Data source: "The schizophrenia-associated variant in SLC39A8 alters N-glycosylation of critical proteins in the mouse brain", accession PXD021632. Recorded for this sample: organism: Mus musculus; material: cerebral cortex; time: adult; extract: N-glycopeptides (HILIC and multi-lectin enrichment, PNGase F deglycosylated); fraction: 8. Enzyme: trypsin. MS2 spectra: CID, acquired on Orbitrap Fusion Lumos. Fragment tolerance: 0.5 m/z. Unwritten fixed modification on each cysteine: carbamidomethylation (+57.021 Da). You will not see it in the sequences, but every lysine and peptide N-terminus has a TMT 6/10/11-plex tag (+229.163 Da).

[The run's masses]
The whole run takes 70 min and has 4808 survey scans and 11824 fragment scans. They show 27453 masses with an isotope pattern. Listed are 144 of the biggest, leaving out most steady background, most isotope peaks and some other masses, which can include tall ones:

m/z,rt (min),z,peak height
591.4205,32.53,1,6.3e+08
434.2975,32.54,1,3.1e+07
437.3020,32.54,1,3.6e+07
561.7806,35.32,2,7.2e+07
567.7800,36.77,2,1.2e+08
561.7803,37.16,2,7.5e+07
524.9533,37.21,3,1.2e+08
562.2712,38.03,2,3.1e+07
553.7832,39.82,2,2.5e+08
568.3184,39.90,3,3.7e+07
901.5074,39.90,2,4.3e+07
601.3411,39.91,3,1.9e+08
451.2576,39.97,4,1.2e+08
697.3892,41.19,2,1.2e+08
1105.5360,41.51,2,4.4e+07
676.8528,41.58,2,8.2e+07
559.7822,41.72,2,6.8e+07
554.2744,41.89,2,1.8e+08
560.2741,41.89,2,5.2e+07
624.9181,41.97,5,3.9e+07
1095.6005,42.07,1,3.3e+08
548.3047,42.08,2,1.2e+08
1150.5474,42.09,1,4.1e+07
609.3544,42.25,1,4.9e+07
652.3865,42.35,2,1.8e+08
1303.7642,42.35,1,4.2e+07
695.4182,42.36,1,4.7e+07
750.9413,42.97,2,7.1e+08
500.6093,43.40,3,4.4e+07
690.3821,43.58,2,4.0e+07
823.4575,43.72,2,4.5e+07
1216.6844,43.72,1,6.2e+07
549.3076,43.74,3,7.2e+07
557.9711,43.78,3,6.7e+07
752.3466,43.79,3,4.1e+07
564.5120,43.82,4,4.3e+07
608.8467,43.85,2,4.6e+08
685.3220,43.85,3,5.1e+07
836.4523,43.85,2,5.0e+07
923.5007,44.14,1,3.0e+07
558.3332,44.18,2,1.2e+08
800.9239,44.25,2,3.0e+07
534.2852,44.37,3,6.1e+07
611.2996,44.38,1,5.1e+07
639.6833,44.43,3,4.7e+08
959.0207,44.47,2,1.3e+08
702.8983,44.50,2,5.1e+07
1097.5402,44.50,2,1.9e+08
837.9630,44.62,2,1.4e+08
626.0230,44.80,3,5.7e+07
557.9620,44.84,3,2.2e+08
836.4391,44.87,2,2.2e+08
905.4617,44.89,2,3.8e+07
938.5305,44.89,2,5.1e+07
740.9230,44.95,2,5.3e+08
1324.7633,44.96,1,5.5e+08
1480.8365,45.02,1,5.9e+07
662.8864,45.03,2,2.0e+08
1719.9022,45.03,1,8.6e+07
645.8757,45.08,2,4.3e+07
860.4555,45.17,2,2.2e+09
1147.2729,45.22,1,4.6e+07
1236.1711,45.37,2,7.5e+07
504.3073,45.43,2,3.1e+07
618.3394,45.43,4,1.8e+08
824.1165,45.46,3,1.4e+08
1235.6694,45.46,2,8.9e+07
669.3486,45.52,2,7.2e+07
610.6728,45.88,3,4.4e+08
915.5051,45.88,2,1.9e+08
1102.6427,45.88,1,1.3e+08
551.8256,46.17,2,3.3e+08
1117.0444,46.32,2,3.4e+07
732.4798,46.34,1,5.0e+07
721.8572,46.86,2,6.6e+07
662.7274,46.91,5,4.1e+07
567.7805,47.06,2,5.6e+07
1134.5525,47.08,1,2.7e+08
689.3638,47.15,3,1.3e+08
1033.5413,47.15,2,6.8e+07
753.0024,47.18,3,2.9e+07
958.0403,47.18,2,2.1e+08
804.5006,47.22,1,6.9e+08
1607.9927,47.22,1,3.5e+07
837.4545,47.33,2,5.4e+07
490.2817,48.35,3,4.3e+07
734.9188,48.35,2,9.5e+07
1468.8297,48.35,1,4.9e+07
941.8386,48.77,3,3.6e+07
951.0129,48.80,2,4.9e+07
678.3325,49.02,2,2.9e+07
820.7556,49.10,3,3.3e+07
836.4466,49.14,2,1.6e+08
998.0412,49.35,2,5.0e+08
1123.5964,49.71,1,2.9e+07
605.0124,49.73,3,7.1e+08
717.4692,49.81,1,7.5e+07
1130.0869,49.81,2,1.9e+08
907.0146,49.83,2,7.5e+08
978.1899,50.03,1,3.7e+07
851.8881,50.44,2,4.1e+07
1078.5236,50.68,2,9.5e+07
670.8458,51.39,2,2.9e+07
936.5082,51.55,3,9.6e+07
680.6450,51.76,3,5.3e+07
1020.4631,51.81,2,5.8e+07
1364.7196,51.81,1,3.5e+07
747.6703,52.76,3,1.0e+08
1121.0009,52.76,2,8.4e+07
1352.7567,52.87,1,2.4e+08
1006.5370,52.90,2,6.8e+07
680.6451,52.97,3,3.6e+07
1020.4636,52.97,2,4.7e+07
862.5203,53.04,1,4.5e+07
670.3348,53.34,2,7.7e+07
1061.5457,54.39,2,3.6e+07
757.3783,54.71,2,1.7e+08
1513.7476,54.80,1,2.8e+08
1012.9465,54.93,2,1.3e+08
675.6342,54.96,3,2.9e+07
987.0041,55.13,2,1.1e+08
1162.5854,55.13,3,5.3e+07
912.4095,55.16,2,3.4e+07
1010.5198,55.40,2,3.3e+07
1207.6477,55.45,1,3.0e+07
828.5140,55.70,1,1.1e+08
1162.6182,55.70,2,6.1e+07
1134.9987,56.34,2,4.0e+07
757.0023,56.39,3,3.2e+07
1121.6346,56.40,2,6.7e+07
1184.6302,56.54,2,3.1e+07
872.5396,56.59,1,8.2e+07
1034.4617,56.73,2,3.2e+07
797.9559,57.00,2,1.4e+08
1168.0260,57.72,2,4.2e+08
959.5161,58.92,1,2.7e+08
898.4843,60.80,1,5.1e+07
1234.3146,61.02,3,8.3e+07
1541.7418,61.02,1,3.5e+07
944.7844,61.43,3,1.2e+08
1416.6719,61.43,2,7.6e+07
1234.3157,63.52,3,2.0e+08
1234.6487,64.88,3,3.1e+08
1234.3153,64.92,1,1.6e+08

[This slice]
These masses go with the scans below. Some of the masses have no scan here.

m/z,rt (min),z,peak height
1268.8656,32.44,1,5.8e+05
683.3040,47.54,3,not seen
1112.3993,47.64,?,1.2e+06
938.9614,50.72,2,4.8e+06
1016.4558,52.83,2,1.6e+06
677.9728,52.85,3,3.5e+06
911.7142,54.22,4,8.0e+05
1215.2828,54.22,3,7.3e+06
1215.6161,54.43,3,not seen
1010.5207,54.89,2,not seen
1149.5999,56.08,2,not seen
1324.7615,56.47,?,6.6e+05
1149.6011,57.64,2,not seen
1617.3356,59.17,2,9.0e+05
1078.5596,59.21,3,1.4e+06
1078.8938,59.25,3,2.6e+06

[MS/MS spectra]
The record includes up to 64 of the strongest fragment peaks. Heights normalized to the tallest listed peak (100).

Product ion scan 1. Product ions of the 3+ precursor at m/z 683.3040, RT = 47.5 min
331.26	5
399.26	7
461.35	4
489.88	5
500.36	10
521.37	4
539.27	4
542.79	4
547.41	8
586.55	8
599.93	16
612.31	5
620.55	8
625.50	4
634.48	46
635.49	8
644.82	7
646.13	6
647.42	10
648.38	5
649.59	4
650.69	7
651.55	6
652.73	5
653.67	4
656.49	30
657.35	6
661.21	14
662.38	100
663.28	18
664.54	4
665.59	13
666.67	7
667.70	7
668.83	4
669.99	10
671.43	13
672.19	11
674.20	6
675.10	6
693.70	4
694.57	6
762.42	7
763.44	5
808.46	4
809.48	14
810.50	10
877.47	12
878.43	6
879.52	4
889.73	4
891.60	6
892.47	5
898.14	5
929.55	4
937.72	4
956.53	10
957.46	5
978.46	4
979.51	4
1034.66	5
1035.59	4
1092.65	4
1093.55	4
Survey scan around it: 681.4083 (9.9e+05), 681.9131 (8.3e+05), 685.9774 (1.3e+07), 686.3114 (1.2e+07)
Labelled peaks: 399.26 -> y3 +SHR, 500.36 -> y4 +T, 647.42 -> y5 +F, 762.42 -> y6 +N(deam), 877.47 -> y7 +D, 978.46 -> y8 +T, 489.88 -> y8++, 1092.65 -> y9 +N, 547.41 -> b3 +SMV, 662.38 -> b4 +D, 809.48 -> b5 +F, 956.53 -> b6 +M(ox), 648.38 -> y5 iso1, 663.28 -> b4 iso1, 878.43 -> y7 iso1, 957.46 -> b6 iso1
Shortlist: {"SMVDFM(ox)NTDN(deam)FTSHR": "very likely"}

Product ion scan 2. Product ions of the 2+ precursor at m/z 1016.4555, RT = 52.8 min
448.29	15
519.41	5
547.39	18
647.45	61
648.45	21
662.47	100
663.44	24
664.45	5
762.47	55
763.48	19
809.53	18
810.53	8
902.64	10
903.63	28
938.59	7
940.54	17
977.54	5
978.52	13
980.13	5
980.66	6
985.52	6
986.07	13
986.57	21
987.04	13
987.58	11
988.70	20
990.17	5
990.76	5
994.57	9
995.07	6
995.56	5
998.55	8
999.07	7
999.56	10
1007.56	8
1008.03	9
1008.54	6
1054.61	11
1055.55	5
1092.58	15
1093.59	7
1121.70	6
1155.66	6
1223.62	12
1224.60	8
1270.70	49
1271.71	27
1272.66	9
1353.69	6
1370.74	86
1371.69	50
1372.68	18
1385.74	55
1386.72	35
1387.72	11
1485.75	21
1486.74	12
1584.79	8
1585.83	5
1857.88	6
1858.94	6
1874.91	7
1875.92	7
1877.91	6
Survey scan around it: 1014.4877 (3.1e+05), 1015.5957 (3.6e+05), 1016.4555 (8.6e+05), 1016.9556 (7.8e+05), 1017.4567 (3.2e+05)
Against scan 1, this peptide measures about 15.99 Da lighter. The peaks in common include that scan's b3, b4, b5, y5, y6, y8 and y9. Shifted by that mass: scan 1's b6 to 940.54.
Labelled peaks: 647.45 -> y5, 762.47 -> y6 +N(deam), 978.52 -> y8 +TD, 1092.58 -> y9 +N, 1223.62 -> y10 +M, 1370.74 -> y11 +F, 1485.75 -> y12 +D, 1584.79 -> y13 +V, 448.29 -> b2 +SM, 547.39 -> b3 +V, 662.47 -> b4 +D, 809.53 -> b5 +F, 940.54 -> b6 +M, 1054.61 -> b7 +N, 1155.66 -> b8 +T, 1270.70 -> b9 +D, 1385.74 -> b10 +N(deam), 1857.88 -> b14, 1353.69 -> y11-NH3, 519.41 -> a3, 1007.56 -> prec-H2O++, 648.45 -> y5 iso1, 663.44 -> b4 iso1, 763.48 -> y6 iso1, 810.53 -> b5 iso1, 1055.55 -> b7 iso1, 1093.59 -> y9 iso1, 1224.60 -> y10 iso1, 1271.71 -> b9 iso1, 1371.69 -> y11 iso1, 1386.72 -> b10 iso1, 1486.74 -> y12 iso1, 1585.83 -> y13 iso1, 1858.94 -> b14 iso1
Shortlist: {"SMVDFMNTDN(deam)FTSHR": "near certain"}

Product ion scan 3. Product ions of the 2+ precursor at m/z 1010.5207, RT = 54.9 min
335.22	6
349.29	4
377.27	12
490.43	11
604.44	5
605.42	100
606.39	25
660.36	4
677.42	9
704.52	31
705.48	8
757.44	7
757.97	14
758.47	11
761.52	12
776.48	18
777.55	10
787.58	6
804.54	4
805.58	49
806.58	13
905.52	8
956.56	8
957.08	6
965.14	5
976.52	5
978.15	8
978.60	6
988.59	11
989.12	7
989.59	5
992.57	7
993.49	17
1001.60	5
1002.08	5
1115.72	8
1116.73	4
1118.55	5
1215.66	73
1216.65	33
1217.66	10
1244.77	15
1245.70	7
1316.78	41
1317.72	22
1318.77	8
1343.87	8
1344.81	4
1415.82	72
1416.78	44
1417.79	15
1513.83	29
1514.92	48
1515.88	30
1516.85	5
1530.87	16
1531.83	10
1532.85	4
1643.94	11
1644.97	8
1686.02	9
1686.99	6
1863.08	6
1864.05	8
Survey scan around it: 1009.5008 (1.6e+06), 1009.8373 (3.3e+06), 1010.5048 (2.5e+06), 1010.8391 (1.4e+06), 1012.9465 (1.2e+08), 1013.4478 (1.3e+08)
Labelled peaks: 335.22 -> y2 +CR, 677.42 -> y5 +NVE, 776.48 -> y6 +V, 905.52 -> y7 +E, 1118.55 -> y9 +NV, 1215.66 -> y10 +P, 1316.78 -> y11 +T, 1415.82 -> y12 +V, 1530.87 -> y13 +N(deam), 1643.94 -> y14 +L, 377.27 -> b1 +F, 490.43 -> b2 +L, 605.42 -> b3 +N(deam), 704.52 -> b4 +V, 805.58 -> b5 +T, 1115.72 -> b8 +PNV, 1244.77 -> b9 +E, 1343.87 -> b10 +V, 1686.02 -> b13 +NVE, 660.36 -> y5-NH3, 758.47 -> y6-H2O, 1513.83 -> y13-NH3, 787.58 -> b5-H2O, 349.29 -> a1, 988.59 -> a7, 1001.60 -> prec-H2O++, 606.39 -> b3 iso1, 705.48 -> b4 iso1, 806.58 -> b5 iso1, 1116.73 -> b8 iso1, 1216.65 -> y10 iso1, 1245.70 -> b9 iso1, 1317.72 -> y11 iso1, 1344.81 -> b10 iso1, 1416.78 -> y12 iso1, 1531.83 -> y13 iso1, 1644.97 -> y14 iso1, 1686.99 -> b13 iso1
Shortlist: {"FLN(deam)VTPNVEVNVECR": "near certain"}

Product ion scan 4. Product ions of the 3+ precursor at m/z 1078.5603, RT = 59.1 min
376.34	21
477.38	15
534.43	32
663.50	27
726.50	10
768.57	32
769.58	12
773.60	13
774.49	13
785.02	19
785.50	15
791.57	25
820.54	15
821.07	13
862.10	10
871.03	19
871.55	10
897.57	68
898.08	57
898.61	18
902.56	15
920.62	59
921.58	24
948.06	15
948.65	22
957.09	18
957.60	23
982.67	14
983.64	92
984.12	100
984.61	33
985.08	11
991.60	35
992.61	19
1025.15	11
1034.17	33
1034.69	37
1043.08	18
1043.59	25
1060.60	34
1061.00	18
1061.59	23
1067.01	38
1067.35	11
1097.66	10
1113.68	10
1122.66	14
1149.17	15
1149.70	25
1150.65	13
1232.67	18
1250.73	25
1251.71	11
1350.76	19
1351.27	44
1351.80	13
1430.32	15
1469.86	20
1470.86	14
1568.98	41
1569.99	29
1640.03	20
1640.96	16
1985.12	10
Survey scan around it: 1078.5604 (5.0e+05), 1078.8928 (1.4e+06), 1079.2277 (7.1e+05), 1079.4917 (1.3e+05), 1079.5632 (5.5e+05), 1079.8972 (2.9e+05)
Labelled peaks: 376.34 -> y1 +K, 477.38 -> y2 +T, 534.43 -> y3 +G, 663.50 -> y4 +E, 791.57 -> y5 +Q, 920.62 -> y6 +E, 991.60 -> y7 +A, 1149.70 -> y9 +AS, 1250.73 -> y10 +T, 768.57 -> b5, 982.67 -> b7 +TL, 1097.66 -> b8 +D, 1469.86 -> b12, 1568.98 -> b13 +V, 785.02 -> b13++, 1640.03 -> b14 +A, 820.54 -> b14++, 871.03 -> b15++ +T, 957.09 -> b17++ +AT, 1043.08 -> b19++ +AT, 1350.76 -> b25++, 773.60 -> y5-H2O, 902.56 -> y6-H2O, 1232.67 -> y10-H2O, 862.10 -> b15-H2O++, 897.57 -> b16-H2O++, 948.06 -> b17-H2O++, 1034.17 -> b19-H2O++, 769.58 -> b5 iso1, 921.58 -> y6 iso1, 1150.65 -> y9 iso1, 1470.86 -> b12 iso1, 1569.99 -> b13 iso1, 1640.96 -> b14 iso1
Shortlist: {"LN(deam)PNVTLDGDSLVATATATASAEQEGTK": "toss-up", "LNPN(deam)VTLDGDSLVATATATASAEQEGTK": "toss-up"}

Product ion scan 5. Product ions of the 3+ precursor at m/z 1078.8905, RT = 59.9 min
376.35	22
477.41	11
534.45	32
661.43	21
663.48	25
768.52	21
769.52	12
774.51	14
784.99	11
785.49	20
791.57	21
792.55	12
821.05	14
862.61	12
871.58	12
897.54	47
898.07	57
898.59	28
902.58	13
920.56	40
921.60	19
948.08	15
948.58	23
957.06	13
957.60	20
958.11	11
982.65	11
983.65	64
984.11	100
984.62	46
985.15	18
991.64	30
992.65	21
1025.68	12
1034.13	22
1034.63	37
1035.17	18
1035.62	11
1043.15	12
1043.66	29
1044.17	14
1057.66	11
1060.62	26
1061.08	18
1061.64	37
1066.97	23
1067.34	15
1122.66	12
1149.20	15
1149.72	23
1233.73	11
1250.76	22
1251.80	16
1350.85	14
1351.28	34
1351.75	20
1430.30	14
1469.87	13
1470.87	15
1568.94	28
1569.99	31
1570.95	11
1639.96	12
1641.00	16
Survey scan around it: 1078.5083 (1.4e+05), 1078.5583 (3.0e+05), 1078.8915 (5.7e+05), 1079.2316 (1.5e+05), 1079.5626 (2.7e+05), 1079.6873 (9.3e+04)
Labelled peaks: 376.35 -> y1 +K, 477.41 -> y2 +T, 534.45 -> y3 +G, 663.48 -> y4 +E, 791.57 -> y5 +Q, 920.56 -> y6 +E, 991.64 -> y7 +A, 1149.72 -> y9 +AS, 1250.76 -> y10 +T, 661.43 -> y11++ +A, 983.65 -> b7, 1470.87 -> b12, 1569.99 -> b13 +V, 1641.00 -> b14 +A, 821.05 -> b14++, 871.58 -> b15++ +T, 957.60 -> b17++ +AT, 1043.66 -> b19++ +AT, 1122.66 -> b21++ +AS, 1351.28 -> b25++, 1430.30 -> b27++ +GT, 774.51 -> y5-NH3, 902.58 -> y6-H2O, 1061.64 -> y8-NH3, 862.61 -> b15-H2O++, 898.07 -> b16-H2O++, 948.58 -> b17-H2O++, 984.11 -> b18-H2O++, 1034.63 -> b19-H2O++, 1149.20 -> b22-H2O++, 1233.73 -> y23++ or y10-NH3, 792.55 -> y5 iso1, 921.60 -> y6 iso1, 992.65 -> y7 iso1, 1251.80 -> y10 iso1, 1570.95 -> b13 iso1
Shortlist: {"LN(deam)PN(deam)VTLDGDSLVATATATASAEQEGTK": "likely"}

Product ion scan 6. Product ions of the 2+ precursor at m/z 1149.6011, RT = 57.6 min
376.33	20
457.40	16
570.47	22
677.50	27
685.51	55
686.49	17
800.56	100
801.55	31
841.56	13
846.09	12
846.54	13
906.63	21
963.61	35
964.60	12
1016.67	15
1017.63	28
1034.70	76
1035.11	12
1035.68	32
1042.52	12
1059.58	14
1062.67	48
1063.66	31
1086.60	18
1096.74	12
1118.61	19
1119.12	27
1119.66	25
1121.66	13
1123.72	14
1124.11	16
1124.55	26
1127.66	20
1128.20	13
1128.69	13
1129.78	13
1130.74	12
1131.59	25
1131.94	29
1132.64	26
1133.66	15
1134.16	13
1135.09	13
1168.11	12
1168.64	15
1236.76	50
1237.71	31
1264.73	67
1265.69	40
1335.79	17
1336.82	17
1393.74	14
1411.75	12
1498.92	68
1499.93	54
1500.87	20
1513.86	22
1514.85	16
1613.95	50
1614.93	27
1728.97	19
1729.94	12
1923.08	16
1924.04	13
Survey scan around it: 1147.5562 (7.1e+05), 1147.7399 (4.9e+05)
Labelled peaks: 376.33 -> y1 +K, 677.50 -> y4 +GMI, 906.63 -> y6 +TQ, 1034.70 -> y7 +Q, 1236.76 -> y9 +SN(deam), 1335.79 -> y10 +V, 1498.92 -> y11 +Y, 1613.95 -> y12 +D, 1728.97 -> y13 +N(deam), 457.40 -> b2 +NL, 570.47 -> b3 +I, 685.51 -> b4 +N(deam), 800.56 -> b5 +D, 963.61 -> b6 +Y, 1062.67 -> b7 +V, 1264.73 -> b9 +SN(deam), 1923.08 -> b15, 1016.67 -> y7-H2O, 1017.63 -> y7-NH3, 1131.59 -> b8-H2O, 1121.66 -> a8, 1132.64 -> b8-NH3 or y8-NH3, 686.49 -> b4 iso1, 801.55 -> b5 iso1, 964.60 -> b6 iso1, 1063.66 -> b7 iso1, 1237.71 -> y9 iso1, 1265.69 -> b9 iso1, 1336.82 -> y10 iso1, 1499.93 -> y11 iso1, 1614.93 -> y12 iso1, 1729.94 -> y13 iso1, 1924.04 -> b15 iso1
Shortlist: {"NLIN(deam)DYVSN(deam)QTQGMIK": "near certain"}

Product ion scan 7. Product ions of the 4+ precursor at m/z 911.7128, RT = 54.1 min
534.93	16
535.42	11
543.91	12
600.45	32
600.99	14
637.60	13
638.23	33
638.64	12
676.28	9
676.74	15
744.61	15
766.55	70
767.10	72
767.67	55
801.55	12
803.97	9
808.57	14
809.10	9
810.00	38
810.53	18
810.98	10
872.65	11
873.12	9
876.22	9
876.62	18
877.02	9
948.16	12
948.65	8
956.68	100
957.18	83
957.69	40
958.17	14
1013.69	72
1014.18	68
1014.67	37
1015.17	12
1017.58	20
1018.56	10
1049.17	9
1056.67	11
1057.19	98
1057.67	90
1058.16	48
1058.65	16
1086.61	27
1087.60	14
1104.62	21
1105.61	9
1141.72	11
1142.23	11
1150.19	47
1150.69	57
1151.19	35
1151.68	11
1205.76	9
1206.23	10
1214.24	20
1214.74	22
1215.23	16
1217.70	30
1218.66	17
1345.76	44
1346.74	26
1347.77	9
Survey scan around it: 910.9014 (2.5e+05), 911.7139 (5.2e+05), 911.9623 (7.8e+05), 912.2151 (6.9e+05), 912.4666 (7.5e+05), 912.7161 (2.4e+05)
Labelled peaks: 637.60 -> y6++, 744.61 -> y8++ +TL, 808.57 -> y9++ +Q, 872.65 -> y10++ +Q, 956.68 -> y12++ +PA, 638.23 -> y12+++, 1013.69 -> y13++ +N, 1057.19 -> y14++ +S, 1150.19 -> y15++ +W, 1214.24 -> y16++ +Q, 801.55 -> b5, 1017.58 -> b7 +N(deam)T, 1104.62 -> b8 +S, 1217.70 -> b9 +L, 1345.76 -> b10 +Q, 1086.61 -> b8-H2O, 810.00 -> b12++ or y16+++, 1018.56 -> b7 iso1, 1087.60 -> b8-H2O iso1, 1105.61 -> b8 iso1, 1218.66 -> b9 iso1, 1346.74 -> b10 iso1
Shortlist: {"VDQNDN(deam)TSLQWSNPAQQTLYFDDKK": "toss-up", "VDQN(deam)DNTSLQWSNPAQQTLYFDDKK": "long shot", "VDQ(deam)NDNTSLQWSNPAQQTLYFDDKK": "long shot"}

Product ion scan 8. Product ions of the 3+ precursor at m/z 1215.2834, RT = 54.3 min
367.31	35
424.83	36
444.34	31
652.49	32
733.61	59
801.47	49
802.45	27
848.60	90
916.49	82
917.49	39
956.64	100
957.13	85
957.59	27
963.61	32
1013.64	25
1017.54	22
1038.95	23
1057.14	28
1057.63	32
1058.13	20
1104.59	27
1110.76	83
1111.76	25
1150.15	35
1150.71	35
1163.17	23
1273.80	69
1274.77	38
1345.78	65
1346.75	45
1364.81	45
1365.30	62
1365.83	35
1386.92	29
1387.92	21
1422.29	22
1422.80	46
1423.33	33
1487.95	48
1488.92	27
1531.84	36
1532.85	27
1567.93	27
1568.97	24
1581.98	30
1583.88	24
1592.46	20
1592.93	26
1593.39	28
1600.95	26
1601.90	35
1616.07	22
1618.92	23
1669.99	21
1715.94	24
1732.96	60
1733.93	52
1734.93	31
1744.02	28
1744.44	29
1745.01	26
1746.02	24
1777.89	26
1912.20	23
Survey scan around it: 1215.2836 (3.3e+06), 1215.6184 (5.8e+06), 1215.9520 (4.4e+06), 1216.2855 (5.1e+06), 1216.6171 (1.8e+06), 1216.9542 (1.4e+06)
Labelled peaks: 733.61 -> y2 +KK, 367.31 -> y2++, 848.60 -> y3 +D, 424.83 -> y3++, 963.61 -> y4 +D, 1110.76 -> y5 +F, 1273.80 -> y6 +Y, 1386.92 -> y7 +L, 1487.95 -> y8 +T, 1616.07 -> y9 +Q, 1744.02 -> y10 +Q, 1912.20 -> y12 +PA, 956.64 -> y12++, 1013.64 -> y13++ +N, 1057.14 -> y14++ +S, 1150.15 -> y15++ +W, 1364.81 -> y19++, 1422.29 -> y20++ +N(deam), 1600.95 -> y23++ +QND, 444.34 -> b2 +VD, 801.47 -> b5 +QND, 916.49 -> b6 +N(deam), 1017.54 -> b7 +T, 1104.59 -> b8 +S, 1345.78 -> b10 +LQ, 1531.84 -> b11 +W, 1618.92 -> b12 +S, 1732.96 -> b13 +N, 802.45 -> b5 iso1, 917.49 -> b6 iso1, 1111.76 -> y5 iso1, 1274.77 -> y6 iso1, 1346.75 -> b10 iso1, 1387.92 -> y7 iso1, 1488.92 -> y8 iso1, 1532.85 -> b11 iso1, 1733.93 -> b13 iso1
Shortlist: {"VDQNDN(deam)TSLQWSNPAQQTLYFDDKK": "very likely", "VDQN(deam)DNTSLQWSNPAQQTLYFDDKK": "long shot"}

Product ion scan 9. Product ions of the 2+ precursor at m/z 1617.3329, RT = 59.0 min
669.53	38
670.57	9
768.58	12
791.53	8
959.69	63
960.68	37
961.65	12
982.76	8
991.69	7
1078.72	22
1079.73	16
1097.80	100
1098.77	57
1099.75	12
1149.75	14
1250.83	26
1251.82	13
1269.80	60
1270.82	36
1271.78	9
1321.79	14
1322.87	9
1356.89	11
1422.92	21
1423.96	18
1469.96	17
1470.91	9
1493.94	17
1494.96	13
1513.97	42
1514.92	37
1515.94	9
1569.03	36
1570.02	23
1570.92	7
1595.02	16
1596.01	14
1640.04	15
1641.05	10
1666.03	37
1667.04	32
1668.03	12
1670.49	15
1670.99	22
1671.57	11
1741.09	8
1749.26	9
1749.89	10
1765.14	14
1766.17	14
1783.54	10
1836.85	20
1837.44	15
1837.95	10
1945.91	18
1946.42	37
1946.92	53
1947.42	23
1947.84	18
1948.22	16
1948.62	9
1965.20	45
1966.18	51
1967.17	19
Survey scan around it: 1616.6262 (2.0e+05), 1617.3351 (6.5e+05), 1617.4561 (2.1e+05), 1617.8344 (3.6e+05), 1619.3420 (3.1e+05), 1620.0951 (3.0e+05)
Labelled peaks: 791.53 -> y5, 991.69 -> y7 +AE, 1078.72 -> y8 +S, 1149.75 -> y9 +A, 1250.83 -> y10 +T, 1321.79 -> y11 +A, 1422.92 -> y12 +T, 1493.94 -> y13 +A, 1595.02 -> y14 +T, 1666.03 -> y15 +A, 1765.14 -> y16 +V, 1965.20 -> y18 +SL, 669.53 -> b4, 768.58 -> b5 +V, 982.76 -> b7 +TL, 1097.80 -> b8 +D, 1269.80 -> b10 +GD, 1356.89 -> b11 +S, 1469.96 -> b12 +L, 1569.03 -> b13 +V, 1640.04 -> b14 +A, 1741.09 -> b15 +T, 670.57 -> b4 iso1, 1098.77 -> b8 iso1, 1270.82 -> b10 iso1, 1322.87 -> y11 iso1, 1423.96 -> y12 iso1, 1470.91 -> b12 iso1, 1494.96 -> y13 iso1, 1570.02 -> b13 iso1, 1596.01 -> y14 iso1, 1641.05 -> b14 iso1, 1667.04 -> y15 iso1, 1766.17 -> y16 iso1, 1966.18 -> y18 iso1
Shortlist: {"LNPN(deam)VTLDGDSLVATATATASAEQEGTK": "likely", "LN(deam)PNVTLDGDSLVATATATASAEQEGTK": "long shot"}

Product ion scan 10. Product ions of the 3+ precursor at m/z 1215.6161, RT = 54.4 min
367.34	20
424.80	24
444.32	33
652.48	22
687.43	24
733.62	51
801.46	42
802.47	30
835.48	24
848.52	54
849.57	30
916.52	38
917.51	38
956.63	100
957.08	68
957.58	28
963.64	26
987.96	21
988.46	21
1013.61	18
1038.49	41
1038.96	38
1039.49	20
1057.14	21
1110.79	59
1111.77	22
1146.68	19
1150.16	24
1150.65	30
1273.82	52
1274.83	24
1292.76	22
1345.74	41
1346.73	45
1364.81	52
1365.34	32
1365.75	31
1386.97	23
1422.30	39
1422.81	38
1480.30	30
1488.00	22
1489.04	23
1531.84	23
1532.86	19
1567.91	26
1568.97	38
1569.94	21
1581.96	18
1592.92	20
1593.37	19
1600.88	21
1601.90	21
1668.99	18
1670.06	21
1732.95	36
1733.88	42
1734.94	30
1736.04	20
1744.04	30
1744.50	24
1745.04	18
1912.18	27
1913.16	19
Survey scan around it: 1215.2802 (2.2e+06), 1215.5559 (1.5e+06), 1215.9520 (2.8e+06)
Labelled peaks: 733.62 -> y2 +KK, 367.34 -> y2++, 848.52 -> y3 +D, 424.80 -> y3++, 963.64 -> y4 +D, 1110.79 -> y5 +F, 1273.82 -> y6 +Y, 1386.97 -> y7 +L, 1488.00 -> y8 +T, 1744.04 -> y10 +QQ, 1912.18 -> y12 +PA, 956.63 -> y12++, 1013.61 -> y13++ +N, 1057.14 -> y14++ +S, 1150.16 -> y15++ +W, 1364.81 -> y19++, 1422.30 -> y20++ +N(deam), 1600.88 -> y23++ +QND, 444.32 -> b2 +VD, 801.46 -> b5 +QND, 916.52 -> b6 +N(deam), 1345.74 -> b10, 1531.84 -> b11 +W, 1732.95 -> b13 +SN, 849.57 -> y3 iso1, 1111.77 -> y5 iso1, 1274.83 -> y6 iso1, 1489.04 -> y8 iso1, 1532.86 -> b11 iso1, 1733.88 -> b13 iso1, 1913.16 -> y12 iso1
Shortlist: {"VDQNDN(deam)TSLQWSNPAQQTLYFDDKK at M+1": "likely", "VDQN(deam)DN(deam)TSLQWSNPAQQTLYFDDKK": "long shot"}

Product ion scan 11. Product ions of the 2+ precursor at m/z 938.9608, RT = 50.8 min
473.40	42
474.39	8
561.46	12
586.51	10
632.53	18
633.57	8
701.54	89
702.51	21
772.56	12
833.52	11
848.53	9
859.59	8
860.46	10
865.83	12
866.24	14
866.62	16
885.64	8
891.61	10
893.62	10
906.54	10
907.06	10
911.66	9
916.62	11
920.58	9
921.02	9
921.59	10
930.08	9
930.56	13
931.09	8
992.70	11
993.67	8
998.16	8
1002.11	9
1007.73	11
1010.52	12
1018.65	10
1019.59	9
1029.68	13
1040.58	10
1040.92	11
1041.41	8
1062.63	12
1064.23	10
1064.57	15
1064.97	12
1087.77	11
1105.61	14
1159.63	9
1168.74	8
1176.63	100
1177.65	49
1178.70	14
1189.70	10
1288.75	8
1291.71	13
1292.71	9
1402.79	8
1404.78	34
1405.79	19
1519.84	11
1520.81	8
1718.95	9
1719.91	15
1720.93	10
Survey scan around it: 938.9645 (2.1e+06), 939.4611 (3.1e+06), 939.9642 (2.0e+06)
Labelled peaks: 848.53 -> y6, 1018.65 -> y8 +GL, 1105.61 -> y9 +S, 1176.63 -> y10 +A, 1291.71 -> y11 +N(deam), 1404.78 -> y12 +L, 1519.84 -> y13 +D, 473.40 -> b2 +QD, 586.51 -> b3 +L, 701.54 -> b4 +N(deam), 772.56 -> b5 +A, 859.59 -> b6 +S, 916.62 -> b7 +G, 1029.68 -> b8 +L, 1189.70 -> b9 +C, 1288.75 -> b10 +V, 1402.79 -> b11 +N, 1159.63 -> y10-NH3, 930.08 -> prec-H2O++, 474.39 -> b2 iso1, 702.51 -> b4 iso1, 1177.65 -> y10 iso1, 1292.71 -> y11 iso1, 1405.79 -> y12 iso1, 1520.81 -> y13 iso1
Shortlist: {"QDLN(deam)ASGLCVNWNR": "near certain"}

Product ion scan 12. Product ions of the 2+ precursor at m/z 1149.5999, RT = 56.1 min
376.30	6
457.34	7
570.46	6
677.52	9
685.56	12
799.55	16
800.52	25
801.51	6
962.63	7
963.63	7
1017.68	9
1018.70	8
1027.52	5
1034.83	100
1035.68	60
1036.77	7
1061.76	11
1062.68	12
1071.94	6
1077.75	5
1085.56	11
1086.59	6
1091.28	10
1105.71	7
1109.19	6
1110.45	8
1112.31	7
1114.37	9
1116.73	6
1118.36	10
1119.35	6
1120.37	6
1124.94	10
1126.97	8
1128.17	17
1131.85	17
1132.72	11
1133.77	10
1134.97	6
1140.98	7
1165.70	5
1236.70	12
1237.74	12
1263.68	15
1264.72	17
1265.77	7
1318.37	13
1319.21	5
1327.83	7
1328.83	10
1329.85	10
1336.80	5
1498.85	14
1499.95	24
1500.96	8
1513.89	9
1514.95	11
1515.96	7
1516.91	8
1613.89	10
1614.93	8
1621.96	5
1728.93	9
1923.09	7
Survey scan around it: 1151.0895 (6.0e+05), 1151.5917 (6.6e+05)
Same precursor as scan 6, but 2 min earlier. Shared peaks include scan 6's b15, y1, y4, y7, y9, y11, y12 and y13.
Labelled peaks: 376.30 -> y1 +K, 677.52 -> y4 +GMI, 1034.83 -> y7 +QTQ, 1236.70 -> y9 +SN(deam), 1498.85 -> y11 +YV, 1613.89 -> y12 +D, 1728.93 -> y13 +N(deam), 457.34 -> b2 +NL, 570.46 -> b3 +I, 685.56 -> b4 +N(deam), 800.52 -> b5 +D, 963.63 -> b6 +Y, 1062.68 -> b7 +V, 1264.72 -> b9 +SN(deam), 1621.96 -> b12 +QTQ, 1923.09 -> b15 +GMI, 1017.68 -> y7-NH3, 801.51 -> b5 iso1, 1035.68 -> y7 iso1, 1237.74 -> y9 iso1, 1265.77 -> b9 iso1, 1614.93 -> y12 iso1
Shortlist: {"NLIN(deam)DYVSN(deam)QTQGMIK": "likely", "NLINDYVSN(deam)QTQ(deam)GMIK": "long shot", "NLIN(deam)DYVSNQTQ(deam)GMIK": "long shot"}

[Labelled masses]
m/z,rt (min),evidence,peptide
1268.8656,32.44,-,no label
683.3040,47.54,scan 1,SMVDFM(ox)NTDN(deam)FTSHR
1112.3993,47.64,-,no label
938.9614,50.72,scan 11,QDLN(deam)ASGLCVNWNR
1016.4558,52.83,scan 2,SMVDFMNTDN(deam)FTSHR
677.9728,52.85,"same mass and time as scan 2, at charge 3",SMVDFMNTDN(deam)FTSHR
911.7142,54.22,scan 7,VDQNDN(deam)TSLQWSNPAQQTLYFDDKK (site uncertain)
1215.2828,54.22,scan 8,VDQNDN(deam)TSLQWSNPAQQTLYFDDKK (site uncertain)
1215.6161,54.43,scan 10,VDQNDN(deam)TSLQWSNPAQQTLYFDDKK at M+1 (uncertain)
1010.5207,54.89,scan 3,FLN(deam)VTPNVEVNVECR
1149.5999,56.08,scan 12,NLIN(deam)DYVSN(deam)QTQGMIK (site uncertain)
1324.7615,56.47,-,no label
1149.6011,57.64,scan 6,NLIN(deam)DYVSN(deam)QTQGMIK
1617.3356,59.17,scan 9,LNPN(deam)VTLDGDSLVATATATASAEQEGTK (site uncertain)
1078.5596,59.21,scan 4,LN(deam)PNVTLDGDSLVATATATASAEQEGTK (site uncertain)
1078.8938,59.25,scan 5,LN(deam)PN(deam)VTLDGDSLVATATATASAEQEGTK (uncertain)